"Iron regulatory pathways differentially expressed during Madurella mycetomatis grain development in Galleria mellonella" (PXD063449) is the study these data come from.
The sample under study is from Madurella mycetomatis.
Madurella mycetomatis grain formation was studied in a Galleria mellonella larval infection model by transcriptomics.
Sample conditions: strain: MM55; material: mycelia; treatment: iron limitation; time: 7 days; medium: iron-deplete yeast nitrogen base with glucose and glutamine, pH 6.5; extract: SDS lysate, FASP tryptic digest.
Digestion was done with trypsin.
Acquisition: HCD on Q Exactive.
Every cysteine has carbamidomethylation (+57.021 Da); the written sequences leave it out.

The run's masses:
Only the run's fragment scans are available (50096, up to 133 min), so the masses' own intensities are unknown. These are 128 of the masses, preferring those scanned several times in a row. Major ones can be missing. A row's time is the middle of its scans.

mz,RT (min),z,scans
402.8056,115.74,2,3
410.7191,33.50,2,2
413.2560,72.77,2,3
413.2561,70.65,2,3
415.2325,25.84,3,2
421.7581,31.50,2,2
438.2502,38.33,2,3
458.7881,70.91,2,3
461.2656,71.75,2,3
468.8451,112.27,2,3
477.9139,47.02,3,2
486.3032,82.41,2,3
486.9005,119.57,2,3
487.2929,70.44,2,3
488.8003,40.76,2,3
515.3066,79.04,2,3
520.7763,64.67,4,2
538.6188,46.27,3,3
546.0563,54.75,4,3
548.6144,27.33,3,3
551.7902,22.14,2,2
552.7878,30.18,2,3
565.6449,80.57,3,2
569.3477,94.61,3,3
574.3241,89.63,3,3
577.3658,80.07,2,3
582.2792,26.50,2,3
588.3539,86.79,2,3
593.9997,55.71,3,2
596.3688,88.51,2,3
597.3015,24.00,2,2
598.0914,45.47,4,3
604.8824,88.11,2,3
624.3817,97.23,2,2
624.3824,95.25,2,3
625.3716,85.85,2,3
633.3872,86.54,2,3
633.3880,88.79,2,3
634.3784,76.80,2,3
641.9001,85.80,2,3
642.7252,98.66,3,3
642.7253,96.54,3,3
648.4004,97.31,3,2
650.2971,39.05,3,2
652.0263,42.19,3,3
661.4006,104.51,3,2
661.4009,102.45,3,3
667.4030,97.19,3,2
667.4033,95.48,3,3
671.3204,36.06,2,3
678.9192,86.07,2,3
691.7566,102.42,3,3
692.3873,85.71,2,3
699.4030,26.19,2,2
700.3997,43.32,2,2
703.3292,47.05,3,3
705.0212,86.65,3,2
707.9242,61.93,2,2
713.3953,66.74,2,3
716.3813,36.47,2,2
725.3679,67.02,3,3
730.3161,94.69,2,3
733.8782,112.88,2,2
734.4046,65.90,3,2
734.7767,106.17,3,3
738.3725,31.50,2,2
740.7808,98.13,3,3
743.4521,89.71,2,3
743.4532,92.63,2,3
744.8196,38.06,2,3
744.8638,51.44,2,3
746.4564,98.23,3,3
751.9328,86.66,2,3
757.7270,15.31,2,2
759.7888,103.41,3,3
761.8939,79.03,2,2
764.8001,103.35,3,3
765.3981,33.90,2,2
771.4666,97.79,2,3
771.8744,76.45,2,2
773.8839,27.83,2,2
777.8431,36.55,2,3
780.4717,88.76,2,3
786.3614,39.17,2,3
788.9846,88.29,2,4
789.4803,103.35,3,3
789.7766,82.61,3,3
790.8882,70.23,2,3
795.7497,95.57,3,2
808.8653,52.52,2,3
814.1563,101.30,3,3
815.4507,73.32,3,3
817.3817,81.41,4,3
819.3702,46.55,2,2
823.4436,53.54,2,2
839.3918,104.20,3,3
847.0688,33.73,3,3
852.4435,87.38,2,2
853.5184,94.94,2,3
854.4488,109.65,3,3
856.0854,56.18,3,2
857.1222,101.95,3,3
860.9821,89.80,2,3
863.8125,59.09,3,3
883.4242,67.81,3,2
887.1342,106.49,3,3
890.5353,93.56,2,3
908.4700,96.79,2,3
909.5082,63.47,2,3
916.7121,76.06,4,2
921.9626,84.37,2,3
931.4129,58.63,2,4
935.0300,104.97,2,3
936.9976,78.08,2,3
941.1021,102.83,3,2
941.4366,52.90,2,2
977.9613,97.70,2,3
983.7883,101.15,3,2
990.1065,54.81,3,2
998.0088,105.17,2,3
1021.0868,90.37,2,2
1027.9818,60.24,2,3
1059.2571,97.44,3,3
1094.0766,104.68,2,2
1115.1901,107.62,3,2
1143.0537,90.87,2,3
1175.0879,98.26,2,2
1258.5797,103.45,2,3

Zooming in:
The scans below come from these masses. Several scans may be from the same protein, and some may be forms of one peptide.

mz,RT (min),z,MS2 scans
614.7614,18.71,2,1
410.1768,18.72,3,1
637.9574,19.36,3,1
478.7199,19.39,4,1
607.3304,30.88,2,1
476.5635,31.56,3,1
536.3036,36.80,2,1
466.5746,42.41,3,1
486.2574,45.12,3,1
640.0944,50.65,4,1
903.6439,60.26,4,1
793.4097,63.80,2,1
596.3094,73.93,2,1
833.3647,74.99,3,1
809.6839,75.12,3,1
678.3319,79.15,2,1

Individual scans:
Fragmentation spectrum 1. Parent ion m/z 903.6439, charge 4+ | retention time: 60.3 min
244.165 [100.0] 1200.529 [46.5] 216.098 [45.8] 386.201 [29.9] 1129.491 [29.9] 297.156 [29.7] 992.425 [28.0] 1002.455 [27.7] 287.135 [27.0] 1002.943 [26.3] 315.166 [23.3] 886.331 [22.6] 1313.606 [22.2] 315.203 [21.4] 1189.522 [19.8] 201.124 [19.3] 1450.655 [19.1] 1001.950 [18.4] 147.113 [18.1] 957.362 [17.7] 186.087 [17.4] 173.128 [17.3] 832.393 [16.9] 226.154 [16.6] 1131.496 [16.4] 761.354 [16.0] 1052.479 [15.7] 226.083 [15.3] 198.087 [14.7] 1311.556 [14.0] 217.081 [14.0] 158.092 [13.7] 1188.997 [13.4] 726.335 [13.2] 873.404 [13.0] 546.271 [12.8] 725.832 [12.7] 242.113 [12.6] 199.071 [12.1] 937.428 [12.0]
Peak annotations: 147.11 is y1+ +K, 244.17 is y2+ +P, 315.20 is y3+ +A, 546.27 is y5+ +CA, 761.35 is y7+ +SQ, 832.39 is y8+ +A, 992.43 is y9+ +C, 1129.49 is y10+ +H, 1200.53 is y11+ +A, 1313.61 is y12+ +L, 1450.66 is y13+ +H, 725.83 is y13++, 937.43 is y16++ +EFF, 1001.95 is y17++ +E, 1131.50 is y19++ +CV, 1189.00 is y20++ +D, 201.12 is b2+ +VT, 315.17 is b3+ +N, 386.20 is b4+ +A, 226.15 is y2-H2O+, 297.16 is b3-H2O+, 173.13 is a2+, 158.09 is internal NA-CO, 186.09 is internal NA, 198.09 is internal TN-H2O, 199.07 is internal SE-H2O, 216.10 is internal TN, 217.08 is internal SE, 287.14 is internal TNA, 726.34 is y13++ 13C, 1002.46 is y17++ 13C
Likeliest peptide: VTNAQSEGTTNEDCVEEFFHLAHCASQCAAPK as its M+3 isotope
Chance of being right: 95%
Alternatives: -

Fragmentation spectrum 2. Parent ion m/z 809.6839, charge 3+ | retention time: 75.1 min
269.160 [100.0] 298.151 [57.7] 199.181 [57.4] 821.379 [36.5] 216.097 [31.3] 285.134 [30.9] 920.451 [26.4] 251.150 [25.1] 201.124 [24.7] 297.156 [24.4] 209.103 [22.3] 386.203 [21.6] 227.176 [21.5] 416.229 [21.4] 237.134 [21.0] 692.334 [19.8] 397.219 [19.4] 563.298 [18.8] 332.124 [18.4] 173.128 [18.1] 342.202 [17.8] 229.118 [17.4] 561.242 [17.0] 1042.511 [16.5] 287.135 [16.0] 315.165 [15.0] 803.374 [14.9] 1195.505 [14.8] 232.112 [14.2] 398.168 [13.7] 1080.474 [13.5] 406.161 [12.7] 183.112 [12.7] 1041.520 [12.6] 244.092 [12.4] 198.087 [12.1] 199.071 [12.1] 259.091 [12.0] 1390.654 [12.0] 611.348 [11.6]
Peak annotations: 269.16 is y2+ +HL, 416.23 is y3+ +F, 563.30 is y4+ +F, 692.33 is y5+ +E, 821.38 is y6+ +E, 920.45 is y7+ +V, 1080.47 is y8+ +C, 1195.51 is y9+ +D, 201.12 is b2+ +VT, 315.17 is b3+ +N, 386.20 is b4+ +A, 251.15 is y2-H2O+, 803.37 is y6-H2O+, 183.11 is b2-H2O+, 297.16 is b3-H2O+, 173.13 is a2+, 198.09 is internal TN-H2O, 216.10 is internal TN, 229.12 is internal VE, 244.09 is internal NE, 259.09 is internal EE, 285.13 is internal FH, 287.14 is internal TNA, 406.16 is internal EEF, 561.24 is internal EFFH
Likeliest peptide: VTNAQSEGTTNEDCVEEFFHL
Chance of being right: 99%
Alternatives: -

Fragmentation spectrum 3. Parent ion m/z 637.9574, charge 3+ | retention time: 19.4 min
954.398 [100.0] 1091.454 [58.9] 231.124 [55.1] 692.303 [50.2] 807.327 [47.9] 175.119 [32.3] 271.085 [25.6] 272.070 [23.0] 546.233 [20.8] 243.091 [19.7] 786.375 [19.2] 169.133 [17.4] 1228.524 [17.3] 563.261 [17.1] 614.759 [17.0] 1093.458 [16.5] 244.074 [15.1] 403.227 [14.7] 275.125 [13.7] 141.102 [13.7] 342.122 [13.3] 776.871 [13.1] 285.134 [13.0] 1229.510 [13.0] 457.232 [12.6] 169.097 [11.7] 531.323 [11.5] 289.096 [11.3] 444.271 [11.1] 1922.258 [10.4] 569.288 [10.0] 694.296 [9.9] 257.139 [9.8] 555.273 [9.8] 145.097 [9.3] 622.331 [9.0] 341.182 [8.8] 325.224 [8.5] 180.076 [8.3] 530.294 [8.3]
Peak annotations: 175.12 is y1+ +R, 403.23 is y3+ +VE, 563.26 is y4+ +C, 692.30 is y5+ +E, 807.33 is y6+ +D, 954.40 is y7+ +F, 1091.45 is y8+ +H, 546.23 is y8++, 1228.52 is y9+ +H, 614.76 is y9++, 776.87 is y12++ +PVK, 289.10 is b2+ +QC, 271.09 is b2-H2O+, 272.07 is b2-NH3+, 342.12 is b3-H2O+, 141.10 is internal AP-CO, 169.10 is internal AP, 257.14 is internal HF-CO, 275.13 is internal HH, 285.13 is internal HF, 325.22 is internal PVK
Likeliest peptide: QCAPVKHHFDECVER
Chance of being right: 99%
Alternatives: -

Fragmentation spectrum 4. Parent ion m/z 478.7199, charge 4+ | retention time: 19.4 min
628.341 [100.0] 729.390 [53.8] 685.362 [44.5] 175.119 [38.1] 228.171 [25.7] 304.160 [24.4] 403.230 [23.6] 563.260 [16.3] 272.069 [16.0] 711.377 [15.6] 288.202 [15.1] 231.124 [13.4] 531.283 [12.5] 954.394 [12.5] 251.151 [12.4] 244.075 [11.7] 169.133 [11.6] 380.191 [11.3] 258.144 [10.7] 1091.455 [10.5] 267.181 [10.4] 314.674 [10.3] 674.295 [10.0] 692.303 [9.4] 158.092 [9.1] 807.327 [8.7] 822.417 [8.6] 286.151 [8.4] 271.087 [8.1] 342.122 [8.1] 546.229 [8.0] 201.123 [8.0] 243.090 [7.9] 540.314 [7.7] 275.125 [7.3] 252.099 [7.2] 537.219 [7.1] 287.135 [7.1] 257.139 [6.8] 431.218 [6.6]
Same neutral mass as scan 3, at another charge and at about the same time. Recurring here: that scan's y1+, y3+, y4+, y5+, y6+, y7+, y8+ and y8++.
Peak annotations: 175.12 is y1+ +R, 304.16 is y2+ +E, 403.23 is y3+ +V, 563.26 is y4+ +C, 692.30 is y5+ +E, 807.33 is y6+ +D, 954.39 is y7+ +F, 1091.46 is y8+ +H, 546.23 is y8++, 158.09 is y1-NH3+, 286.15 is y2-H2O+, 287.14 is y2-NH3+, 674.30 is y5-H2O+, 537.22 is y8-H2O++, 271.09 is b2-H2O+, 272.07 is b2-NH3+, 342.12 is b3-H2O+
Likeliest peptide: QCAPVKHHFDECVER
Chance of being right: 99%
Alternatives: -

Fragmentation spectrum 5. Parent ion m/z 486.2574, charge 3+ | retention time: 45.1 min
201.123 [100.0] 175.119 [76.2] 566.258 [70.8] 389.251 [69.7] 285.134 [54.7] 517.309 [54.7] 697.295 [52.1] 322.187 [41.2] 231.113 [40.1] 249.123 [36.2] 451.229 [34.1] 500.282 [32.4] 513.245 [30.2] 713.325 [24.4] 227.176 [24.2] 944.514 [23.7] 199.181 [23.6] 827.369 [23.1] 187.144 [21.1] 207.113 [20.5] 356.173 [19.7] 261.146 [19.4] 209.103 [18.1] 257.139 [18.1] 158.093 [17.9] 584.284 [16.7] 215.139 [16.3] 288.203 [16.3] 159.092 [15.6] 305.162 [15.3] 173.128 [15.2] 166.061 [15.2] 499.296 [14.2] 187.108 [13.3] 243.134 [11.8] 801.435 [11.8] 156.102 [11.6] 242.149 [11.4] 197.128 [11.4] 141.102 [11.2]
Peak annotations: 175.12 is y1+ +R, 288.20 is y2+ +I, 389.25 is y3+ +T, 517.31 is y4+ +Q, 944.51 is y8+, 513.25 is b4+, 584.28 is b5+ +A, 713.33 is b6+ +E, 827.37 is b7+ +N, 158.09 is y1-NH3+, 499.30 is y4-H2O+, 500.28 is y4-NH3+, 201.12 is a2+, 187.14 is internal TI-CO, 197.13 is internal TI-H2O, 209.10 is internal HA, 215.14 is internal TI, 242.15 is internal LQ, 257.14 is internal FH-CO, 285.13 is internal FH, 356.17 is internal FHA
Likeliest peptide: DIFHAENLQTIR
Chance of being right: 99%
Alternatives: -

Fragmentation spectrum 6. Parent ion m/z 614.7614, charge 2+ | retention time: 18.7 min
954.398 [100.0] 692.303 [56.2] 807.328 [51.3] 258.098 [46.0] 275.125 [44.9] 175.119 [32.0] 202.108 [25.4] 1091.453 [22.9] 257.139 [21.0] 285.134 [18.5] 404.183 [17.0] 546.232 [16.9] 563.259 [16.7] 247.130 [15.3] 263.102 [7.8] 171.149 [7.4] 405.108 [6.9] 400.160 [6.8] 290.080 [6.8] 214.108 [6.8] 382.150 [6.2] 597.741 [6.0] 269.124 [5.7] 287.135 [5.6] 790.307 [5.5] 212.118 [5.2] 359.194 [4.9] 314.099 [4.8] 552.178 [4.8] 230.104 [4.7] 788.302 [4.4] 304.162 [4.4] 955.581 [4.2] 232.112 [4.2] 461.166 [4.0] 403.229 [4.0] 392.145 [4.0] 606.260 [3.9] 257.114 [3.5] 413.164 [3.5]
Compared with scan 3, the neutral mass is about 683.34 Da lighter. Shared peaks include scan 3's y1+, y3+, y4+, y5+, y6+, y7+, y8+ and y8++.
Peak annotations: 175.12 is y1+ +R, 304.16 is y2+ +E, 403.23 is y3+ +V, 563.26 is y4+ +C, 692.30 is y5+ +E, 807.33 is y6+ +D, 954.40 is y7+ +F, 1091.45 is y8+ +H, 546.23 is y8++, 275.13 is b2+ +HH, 287.14 is y2-NH3+, 790.31 is y6-NH3+, 257.11 is b2-H2O+, 404.18 is b3-H2O+, 247.13 is a2+, 257.14 is internal HF-CO, 263.10 is internal FD, 285.13 is internal HF, 290.08 is internal EC, 392.15 is internal FDE, 400.16 is internal HFD, 405.11 is internal DEC, 552.18 is internal FDEC
Likeliest peptide: HHFDECVER
Chance of being right: 99%
Alternatives: -

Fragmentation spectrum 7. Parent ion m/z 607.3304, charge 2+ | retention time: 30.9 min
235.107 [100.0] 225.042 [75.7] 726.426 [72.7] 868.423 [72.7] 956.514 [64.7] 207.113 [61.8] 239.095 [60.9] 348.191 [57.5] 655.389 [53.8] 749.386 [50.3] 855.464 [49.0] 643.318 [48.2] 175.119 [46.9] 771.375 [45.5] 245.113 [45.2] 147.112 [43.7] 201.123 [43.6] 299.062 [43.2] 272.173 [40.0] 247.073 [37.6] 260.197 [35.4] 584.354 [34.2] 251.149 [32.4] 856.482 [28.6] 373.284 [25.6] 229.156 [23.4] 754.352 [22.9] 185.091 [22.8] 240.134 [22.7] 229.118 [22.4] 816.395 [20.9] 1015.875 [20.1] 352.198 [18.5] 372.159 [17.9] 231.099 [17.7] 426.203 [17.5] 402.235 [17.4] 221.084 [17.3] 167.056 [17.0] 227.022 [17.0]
Peak annotations: 175.12 is y1+ +R, 272.17 is y2+ +P, 584.35 is y5+ +AQL, 655.39 is y6+ +A, 726.43 is y7+ +A, 855.46 is y8+ +E, 956.51 is y9+ +T, 240.13 is b3-H2O+
Likeliest peptide: ASVTEAAAQLPR
Chance of being right: 99%
Alternatives: -

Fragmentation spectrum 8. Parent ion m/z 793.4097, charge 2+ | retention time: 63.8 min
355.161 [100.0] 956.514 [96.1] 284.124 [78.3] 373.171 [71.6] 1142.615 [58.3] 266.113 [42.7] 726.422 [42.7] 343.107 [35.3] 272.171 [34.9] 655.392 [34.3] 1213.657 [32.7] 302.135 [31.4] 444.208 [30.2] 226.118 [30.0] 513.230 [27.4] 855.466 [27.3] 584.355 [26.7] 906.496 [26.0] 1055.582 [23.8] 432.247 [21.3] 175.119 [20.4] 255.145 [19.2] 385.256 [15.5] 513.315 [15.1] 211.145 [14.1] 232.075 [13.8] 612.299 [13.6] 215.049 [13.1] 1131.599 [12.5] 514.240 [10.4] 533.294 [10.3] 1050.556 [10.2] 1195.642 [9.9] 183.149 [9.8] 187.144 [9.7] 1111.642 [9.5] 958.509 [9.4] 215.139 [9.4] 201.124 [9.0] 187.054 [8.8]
Against scan 7, the neutral mass is about 372.16 Da heavier. Shared peaks include that scan's y1+, y2+, y5+, y6+, y7+, y8+ and y9+.
Peak annotations: 175.12 is y1+ +R, 272.17 is y2+ +P, 385.26 is y3+ +L, 513.32 is y4+ +Q, 584.36 is y5+ +A, 655.39 is y6+ +A, 726.42 is y7+ +A, 855.47 is y8+ +E, 956.51 is y9+ +T, 1055.58 is y10+ +V, 1142.62 is y11+ +S, 1213.66 is y12+ +A, 302.14 is b3+ +(+42.01)-AST, 373.17 is b4+ +A, 444.21 is b5+ +A, 255.15 is y2-NH3+, 1195.64 is y12-H2O+, 284.12 is b3-H2O+, 355.16 is b4-H2O+, 513.23 is b6-H2O+, 612.30 is b7-H2O+, 183.15 is internal LP-CO, 201.12 is internal VT, 211.15 is internal LP
Likeliest peptide: (+42.01)-ASTAASVTEAAAQLPR
Chance of being right: 99%
Alternatives: -

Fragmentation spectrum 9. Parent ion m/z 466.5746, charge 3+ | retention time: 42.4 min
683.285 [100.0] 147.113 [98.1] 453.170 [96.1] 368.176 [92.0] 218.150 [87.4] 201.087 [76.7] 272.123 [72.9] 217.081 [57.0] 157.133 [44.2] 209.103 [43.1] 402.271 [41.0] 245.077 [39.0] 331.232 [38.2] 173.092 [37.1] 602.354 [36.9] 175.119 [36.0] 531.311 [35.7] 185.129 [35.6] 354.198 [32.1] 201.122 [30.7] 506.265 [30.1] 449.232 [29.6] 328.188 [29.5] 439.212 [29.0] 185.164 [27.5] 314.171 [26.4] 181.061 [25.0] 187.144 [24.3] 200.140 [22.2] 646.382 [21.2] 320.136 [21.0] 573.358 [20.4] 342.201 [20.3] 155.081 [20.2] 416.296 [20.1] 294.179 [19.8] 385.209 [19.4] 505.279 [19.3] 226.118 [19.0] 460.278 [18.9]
Peak annotations: 147.11 is y1+ +K, 218.15 is y2+ +A, 331.23 is y3+ +L, 402.27 is y4+ +A, 531.31 is y5+ +E, 602.35 is y6+ +A, 368.18 is b3+ +MVH, 439.21 is b4+ +A, 683.29 is b6+ +ED, 200.14 is y2-H2O+, 201.12 is y2-NH3+, 272.12 is internal AEA, 314.17 is internal LAE, 385.21 is internal LAEA, 453.17 is internal HAED
Likeliest peptide: MVHAEDLAEALAK
Chance of being right: 99%
Alternatives: -

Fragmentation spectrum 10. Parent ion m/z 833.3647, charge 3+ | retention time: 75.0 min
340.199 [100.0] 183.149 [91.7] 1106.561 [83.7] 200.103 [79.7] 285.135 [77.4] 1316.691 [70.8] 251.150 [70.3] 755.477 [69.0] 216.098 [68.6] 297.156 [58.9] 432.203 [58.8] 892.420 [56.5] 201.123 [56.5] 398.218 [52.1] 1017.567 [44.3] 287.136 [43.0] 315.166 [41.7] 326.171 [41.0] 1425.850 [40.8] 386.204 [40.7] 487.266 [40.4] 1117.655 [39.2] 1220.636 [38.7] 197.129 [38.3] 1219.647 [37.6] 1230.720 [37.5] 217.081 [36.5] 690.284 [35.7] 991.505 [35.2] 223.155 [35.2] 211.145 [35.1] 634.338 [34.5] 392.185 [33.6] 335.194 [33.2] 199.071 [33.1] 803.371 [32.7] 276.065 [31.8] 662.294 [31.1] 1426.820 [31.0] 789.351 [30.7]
Against scan 2, this peptide measures about 71.04 Da heavier. The peaks in common include scan 2's b2+, b3+ and b4+. Moved by the same mass: scan 2's y2+ to 340.20 (y3+ here), y3+ to 487.27 (y4+ here), y4+ to 634.34 (y5+ here), y6+ to 892.42 (y7+ here).
Peak annotations: 340.20 is y3+ +HLA, 487.27 is y4+ +F, 634.34 is y5+ +F, 892.42 is y7+ +EE, 201.12 is b2+ +VT, 315.17 is b3+ +N, 386.20 is b4+ +A, 297.16 is b3-H2O+, 287.14 is internal TNA, 398.22 is internal FHL, 432.20 is internal FFH
Likeliest peptide: VTNAQSEGTTNEDCVEEFFHLA
Chance of being right: 90%
Alternatives: -

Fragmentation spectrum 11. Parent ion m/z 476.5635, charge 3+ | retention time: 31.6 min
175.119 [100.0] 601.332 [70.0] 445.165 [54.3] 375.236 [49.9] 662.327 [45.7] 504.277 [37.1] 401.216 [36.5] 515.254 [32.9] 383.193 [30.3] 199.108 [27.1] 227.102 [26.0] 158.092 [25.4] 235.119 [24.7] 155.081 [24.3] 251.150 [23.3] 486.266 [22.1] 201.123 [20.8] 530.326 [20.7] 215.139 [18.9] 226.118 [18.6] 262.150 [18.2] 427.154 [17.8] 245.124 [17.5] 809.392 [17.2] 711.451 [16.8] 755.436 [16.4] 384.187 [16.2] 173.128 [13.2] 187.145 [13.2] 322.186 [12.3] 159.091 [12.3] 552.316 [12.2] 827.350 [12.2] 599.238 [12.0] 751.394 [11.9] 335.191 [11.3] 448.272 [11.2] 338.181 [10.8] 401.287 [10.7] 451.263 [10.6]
Peak annotations: 175.12 is y1+ +R, 262.15 is y2+ +S, 375.24 is y3+ +L, 504.28 is y4+ +E, 601.33 is y5+ +P, 445.17 is b3+ +CFH, 599.24 is b5+ +PG, 827.35 is b7+ +LD, 158.09 is y1-NH3+, 245.12 is y2-NH3+, 486.27 is y4-H2O+, 427.15 is b3-H2O+, 155.08 is internal PG, 173.13 is internal LS-CO, 199.11 is internal PE-CO, 201.12 is internal LS, 227.10 is internal PE, 235.12 is internal HP, 383.19 is internal PGLD
Likeliest peptide: CFHPGLDPELSR
Chance of being right: 99%
Alternatives: -

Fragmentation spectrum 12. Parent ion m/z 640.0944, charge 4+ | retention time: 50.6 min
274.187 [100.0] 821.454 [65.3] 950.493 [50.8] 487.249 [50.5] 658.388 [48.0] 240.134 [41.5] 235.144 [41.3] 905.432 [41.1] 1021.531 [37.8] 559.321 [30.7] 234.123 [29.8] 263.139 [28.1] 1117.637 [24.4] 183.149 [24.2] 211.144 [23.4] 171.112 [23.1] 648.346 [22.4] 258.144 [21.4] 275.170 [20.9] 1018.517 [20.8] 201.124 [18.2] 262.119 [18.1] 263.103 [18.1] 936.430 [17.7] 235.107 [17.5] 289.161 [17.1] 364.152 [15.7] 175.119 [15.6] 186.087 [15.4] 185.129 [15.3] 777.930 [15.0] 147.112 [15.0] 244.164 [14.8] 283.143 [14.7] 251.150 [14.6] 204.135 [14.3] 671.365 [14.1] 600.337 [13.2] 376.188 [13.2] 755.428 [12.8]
Peak annotations: 147.11 is y1+ +K, 204.14 is y2+ +G, 275.17 is y3+ +A, 487.25 is y5+ +PD, 600.34 is y6+ +L, 671.37 is y7+ +A, 1117.64 is y11+, 559.32 is y11++, 777.93 is y15++, 263.14 is b2+ +VY, 258.14 is y3-NH3+, 235.14 is a2+, 648.35 is internal PITAQH
Likeliest peptide: VYFGQPTPITAQHPVHLALPDAGK
Chance of being right: 90%
Alternatives: -

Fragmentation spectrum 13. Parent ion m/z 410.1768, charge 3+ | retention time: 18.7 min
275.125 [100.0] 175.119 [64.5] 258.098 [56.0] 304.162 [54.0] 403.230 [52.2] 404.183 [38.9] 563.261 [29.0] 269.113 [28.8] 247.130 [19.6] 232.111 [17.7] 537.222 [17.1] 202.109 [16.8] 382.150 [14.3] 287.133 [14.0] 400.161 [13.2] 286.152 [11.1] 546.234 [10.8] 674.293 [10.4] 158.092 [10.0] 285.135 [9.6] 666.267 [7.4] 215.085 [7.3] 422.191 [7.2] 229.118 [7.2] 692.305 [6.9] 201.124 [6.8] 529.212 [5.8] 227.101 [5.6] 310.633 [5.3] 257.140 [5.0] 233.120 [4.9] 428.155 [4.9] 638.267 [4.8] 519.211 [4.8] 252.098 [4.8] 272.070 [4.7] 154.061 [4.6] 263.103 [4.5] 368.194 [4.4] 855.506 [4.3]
The same neutral mass as scan 6, at another charge and at about the same time. Shared peaks include scan 6's b2+, y1+, y2+, y3+, y4+, y5+ and y8++.
Peak annotations: 175.12 is y1+ +R, 304.16 is y2+ +E, 403.23 is y3+ +V, 563.26 is y4+ +C, 692.31 is y5+ +E, 546.23 is y8++ +HFD, 275.13 is b2+ +HH, 422.19 is b3+ +F, 537.22 is b4+ +D, 269.11 is b4++, 666.27 is b5+ +E, 158.09 is y1-NH3+, 286.15 is y2-H2O+, 287.13 is y2-NH3+, 674.29 is y5-H2O+, 404.18 is b3-H2O+, 519.21 is b4-H2O+, 247.13 is a2+, 638.27 is a5+, 201.12 is internal VE-CO, 229.12 is internal VE, 257.14 is internal HF-CO, 263.10 is internal FD, 285.14 is internal HF, 400.16 is internal HFD
Likeliest peptide: HHFDECVER
Chance of being right: 99%
Alternatives: -

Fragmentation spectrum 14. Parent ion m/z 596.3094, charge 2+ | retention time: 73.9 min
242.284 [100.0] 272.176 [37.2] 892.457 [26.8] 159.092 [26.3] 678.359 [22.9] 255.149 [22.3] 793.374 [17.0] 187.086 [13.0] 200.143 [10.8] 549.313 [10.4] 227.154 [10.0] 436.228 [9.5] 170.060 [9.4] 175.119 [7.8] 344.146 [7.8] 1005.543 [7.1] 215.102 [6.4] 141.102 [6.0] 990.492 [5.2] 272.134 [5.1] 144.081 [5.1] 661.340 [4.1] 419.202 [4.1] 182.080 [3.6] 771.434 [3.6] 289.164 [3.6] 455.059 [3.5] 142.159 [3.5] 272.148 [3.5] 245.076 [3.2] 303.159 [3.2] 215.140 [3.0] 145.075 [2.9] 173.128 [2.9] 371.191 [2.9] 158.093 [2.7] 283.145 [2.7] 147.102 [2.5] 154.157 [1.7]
Peak annotations: 175.12 is y1+ +R, 289.16 is y2+ +N, 436.23 is y3+ +F, 549.31 is y4+ +I, 678.36 is y5+ +E, 793.37 is y6+ +D, 892.46 is y7+ +V, 1005.54 is y8+ +I, 158.09 is y1-NH3+, 272.13 is y2-NH3+, 419.20 is y3-NH3+, 661.34 is y5-NH3+, 272.18 is a2+, 215.10 is internal VD, 245.08 is internal DE, 344.15 is internal VDE, 159.09 is W immonium
Likeliest peptide: WIVDEIFNR
Chance of being right: 99%
Alternatives: -

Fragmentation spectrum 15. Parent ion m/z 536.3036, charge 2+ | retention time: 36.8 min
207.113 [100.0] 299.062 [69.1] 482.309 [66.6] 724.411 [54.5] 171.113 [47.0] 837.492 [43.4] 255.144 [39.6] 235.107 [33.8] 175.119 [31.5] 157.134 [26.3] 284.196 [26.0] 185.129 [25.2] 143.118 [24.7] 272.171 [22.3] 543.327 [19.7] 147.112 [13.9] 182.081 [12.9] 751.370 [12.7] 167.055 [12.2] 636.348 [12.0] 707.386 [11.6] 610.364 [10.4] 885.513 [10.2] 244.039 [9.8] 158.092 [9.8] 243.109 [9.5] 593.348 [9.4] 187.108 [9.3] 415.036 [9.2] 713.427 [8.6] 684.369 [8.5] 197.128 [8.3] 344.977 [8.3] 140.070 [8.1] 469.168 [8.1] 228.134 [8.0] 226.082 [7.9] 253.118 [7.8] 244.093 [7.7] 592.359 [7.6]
Peak annotations: 175.12 is y1+ +R, 272.17 is y2+ +P, 482.31 is y4+ +PL, 610.36 is y5+ +Q, 724.41 is y6+ +N, 837.49 is y7+ +I, 235.11 is b2+ +SF, 158.09 is y1-NH3+, 255.14 is y2-NH3+, 593.35 is y5-NH3+, 707.39 is y6-NH3+, 207.11 is a2+, 228.13 is internal IN, 243.11 is internal NQ
Likeliest peptide: SFINQPLPR
Chance of being right: 90%
Alternatives: -

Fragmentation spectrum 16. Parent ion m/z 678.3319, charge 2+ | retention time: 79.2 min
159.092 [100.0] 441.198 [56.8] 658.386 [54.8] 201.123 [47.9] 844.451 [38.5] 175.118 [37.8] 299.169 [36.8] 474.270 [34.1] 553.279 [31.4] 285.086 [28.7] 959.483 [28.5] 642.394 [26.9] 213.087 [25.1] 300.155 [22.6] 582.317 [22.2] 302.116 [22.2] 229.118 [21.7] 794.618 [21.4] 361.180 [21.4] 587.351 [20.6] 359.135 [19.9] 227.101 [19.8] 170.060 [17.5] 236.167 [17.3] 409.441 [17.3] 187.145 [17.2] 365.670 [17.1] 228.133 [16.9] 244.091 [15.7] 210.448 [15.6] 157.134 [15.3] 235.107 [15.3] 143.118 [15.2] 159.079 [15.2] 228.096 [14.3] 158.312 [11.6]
Peak annotations: 175.12 is y1+ +R, 361.18 is y3+ +GE, 474.27 is y4+ +L, 587.35 is y5+ +I, 658.39 is y6+ +A, 844.45 is y8+ +GE, 959.48 is y9+ +D, 300.16 is internal LGE, 359.14 is internal WDG, 159.09 is W immonium
Likeliest peptide: (-17.03)-QVWDGEAILGER
Chance of being right: 99%
Alternatives: -

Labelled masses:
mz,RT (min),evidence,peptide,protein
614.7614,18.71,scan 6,HHFDECVER,"Cytochrome b-c1 complex subunit 6, mitochondrial (A0A175WDI2)"
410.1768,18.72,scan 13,HHFDECVER,"Cytochrome b-c1 complex subunit 6, mitochondrial (A0A175WDI2)"
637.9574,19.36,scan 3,QCAPVKHHFDECVER,"Cytochrome b-c1 complex subunit 6, mitochondrial (A0A175WDI2)"
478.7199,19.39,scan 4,QCAPVKHHFDECVER,"Cytochrome b-c1 complex subunit 6, mitochondrial (A0A175WDI2)"
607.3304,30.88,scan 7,ASVTEAAAQLPR,Large ribosomal subunit protein uL23m (A0A175VSH4)
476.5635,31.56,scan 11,CFHPGLDPELSR,S-adenosylmethionine-dependent methyltransferase-like protein (A0A175VQ48)
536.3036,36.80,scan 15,SFINQPLPR,Large ribosomal subunit protein uL23m (A0A175VSH4)
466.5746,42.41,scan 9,MVHAEDLAEALAK,Calcipressin-2 (A0A175W8X2)
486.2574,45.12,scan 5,DIFHAENLQTIR,Calcipressin-2 (A0A175W8X2)
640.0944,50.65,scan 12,VYFGQPTPITAQHPVHLALPDAGK,Calcipressin-2 (A0A175W8X2)
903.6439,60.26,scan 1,VTNAQSEGTTNEDCVEEFFHLAHCASQCAAPK as its M+3 isotope,"Cytochrome b-c1 complex subunit 6, mitochondrial (A0A175WDI2)"
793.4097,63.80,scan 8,(+42.01)-ASTAASVTEAAAQLPR,Large ribosomal subunit protein uL23m (A0A175VSH4)
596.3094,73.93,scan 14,WIVDEIFNR,S-adenosylmethionine-dependent methyltransferase-like protein (A0A175VQ48)
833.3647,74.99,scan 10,VTNAQSEGTTNEDCVEEFFHLA,"Cytochrome b-c1 complex subunit 6, mitochondrial (A0A175WDI2)"
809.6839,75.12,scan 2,VTNAQSEGTTNEDCVEEFFHL,"Cytochrome b-c1 complex subunit 6, mitochondrial (A0A175WDI2)"
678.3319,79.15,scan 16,(-17.03)-QVWDGEAILGER,Calcipressin-2 (A0A175W8X2)

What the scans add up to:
- Scans 1, 2, 3, 4, 6, 10 and 13: 5 peptides of Cytochrome b-c1 complex subunit 6, mitochondrial (MMYC01_202737, A0A175WDI2). These scans cover residues 95-141 of its 147 residues.
- Scans 5, 9, 12 and 16: 4 peptides of Calcipressin-2 (MMYC01_202373, A0A175W8X2). These scans cover residues 88-99, 135-146, 149-172 and 197-209 of its 297 residues.
- Scans 7, 8 and 15: 3 peptides of Large ribosomal subunit protein uL23m (MMYC01_208957, A0A175VSH4). These scans cover residues 2-17 and 75-83 of its 196 residues.
- Scans 11 and 14: 2 peptides of S-adenosylmethionine-dependent methyltransferase-like protein (MMYC01_209880, A0A175VQ48). These scans cover residues 751-771 of its 987 residues.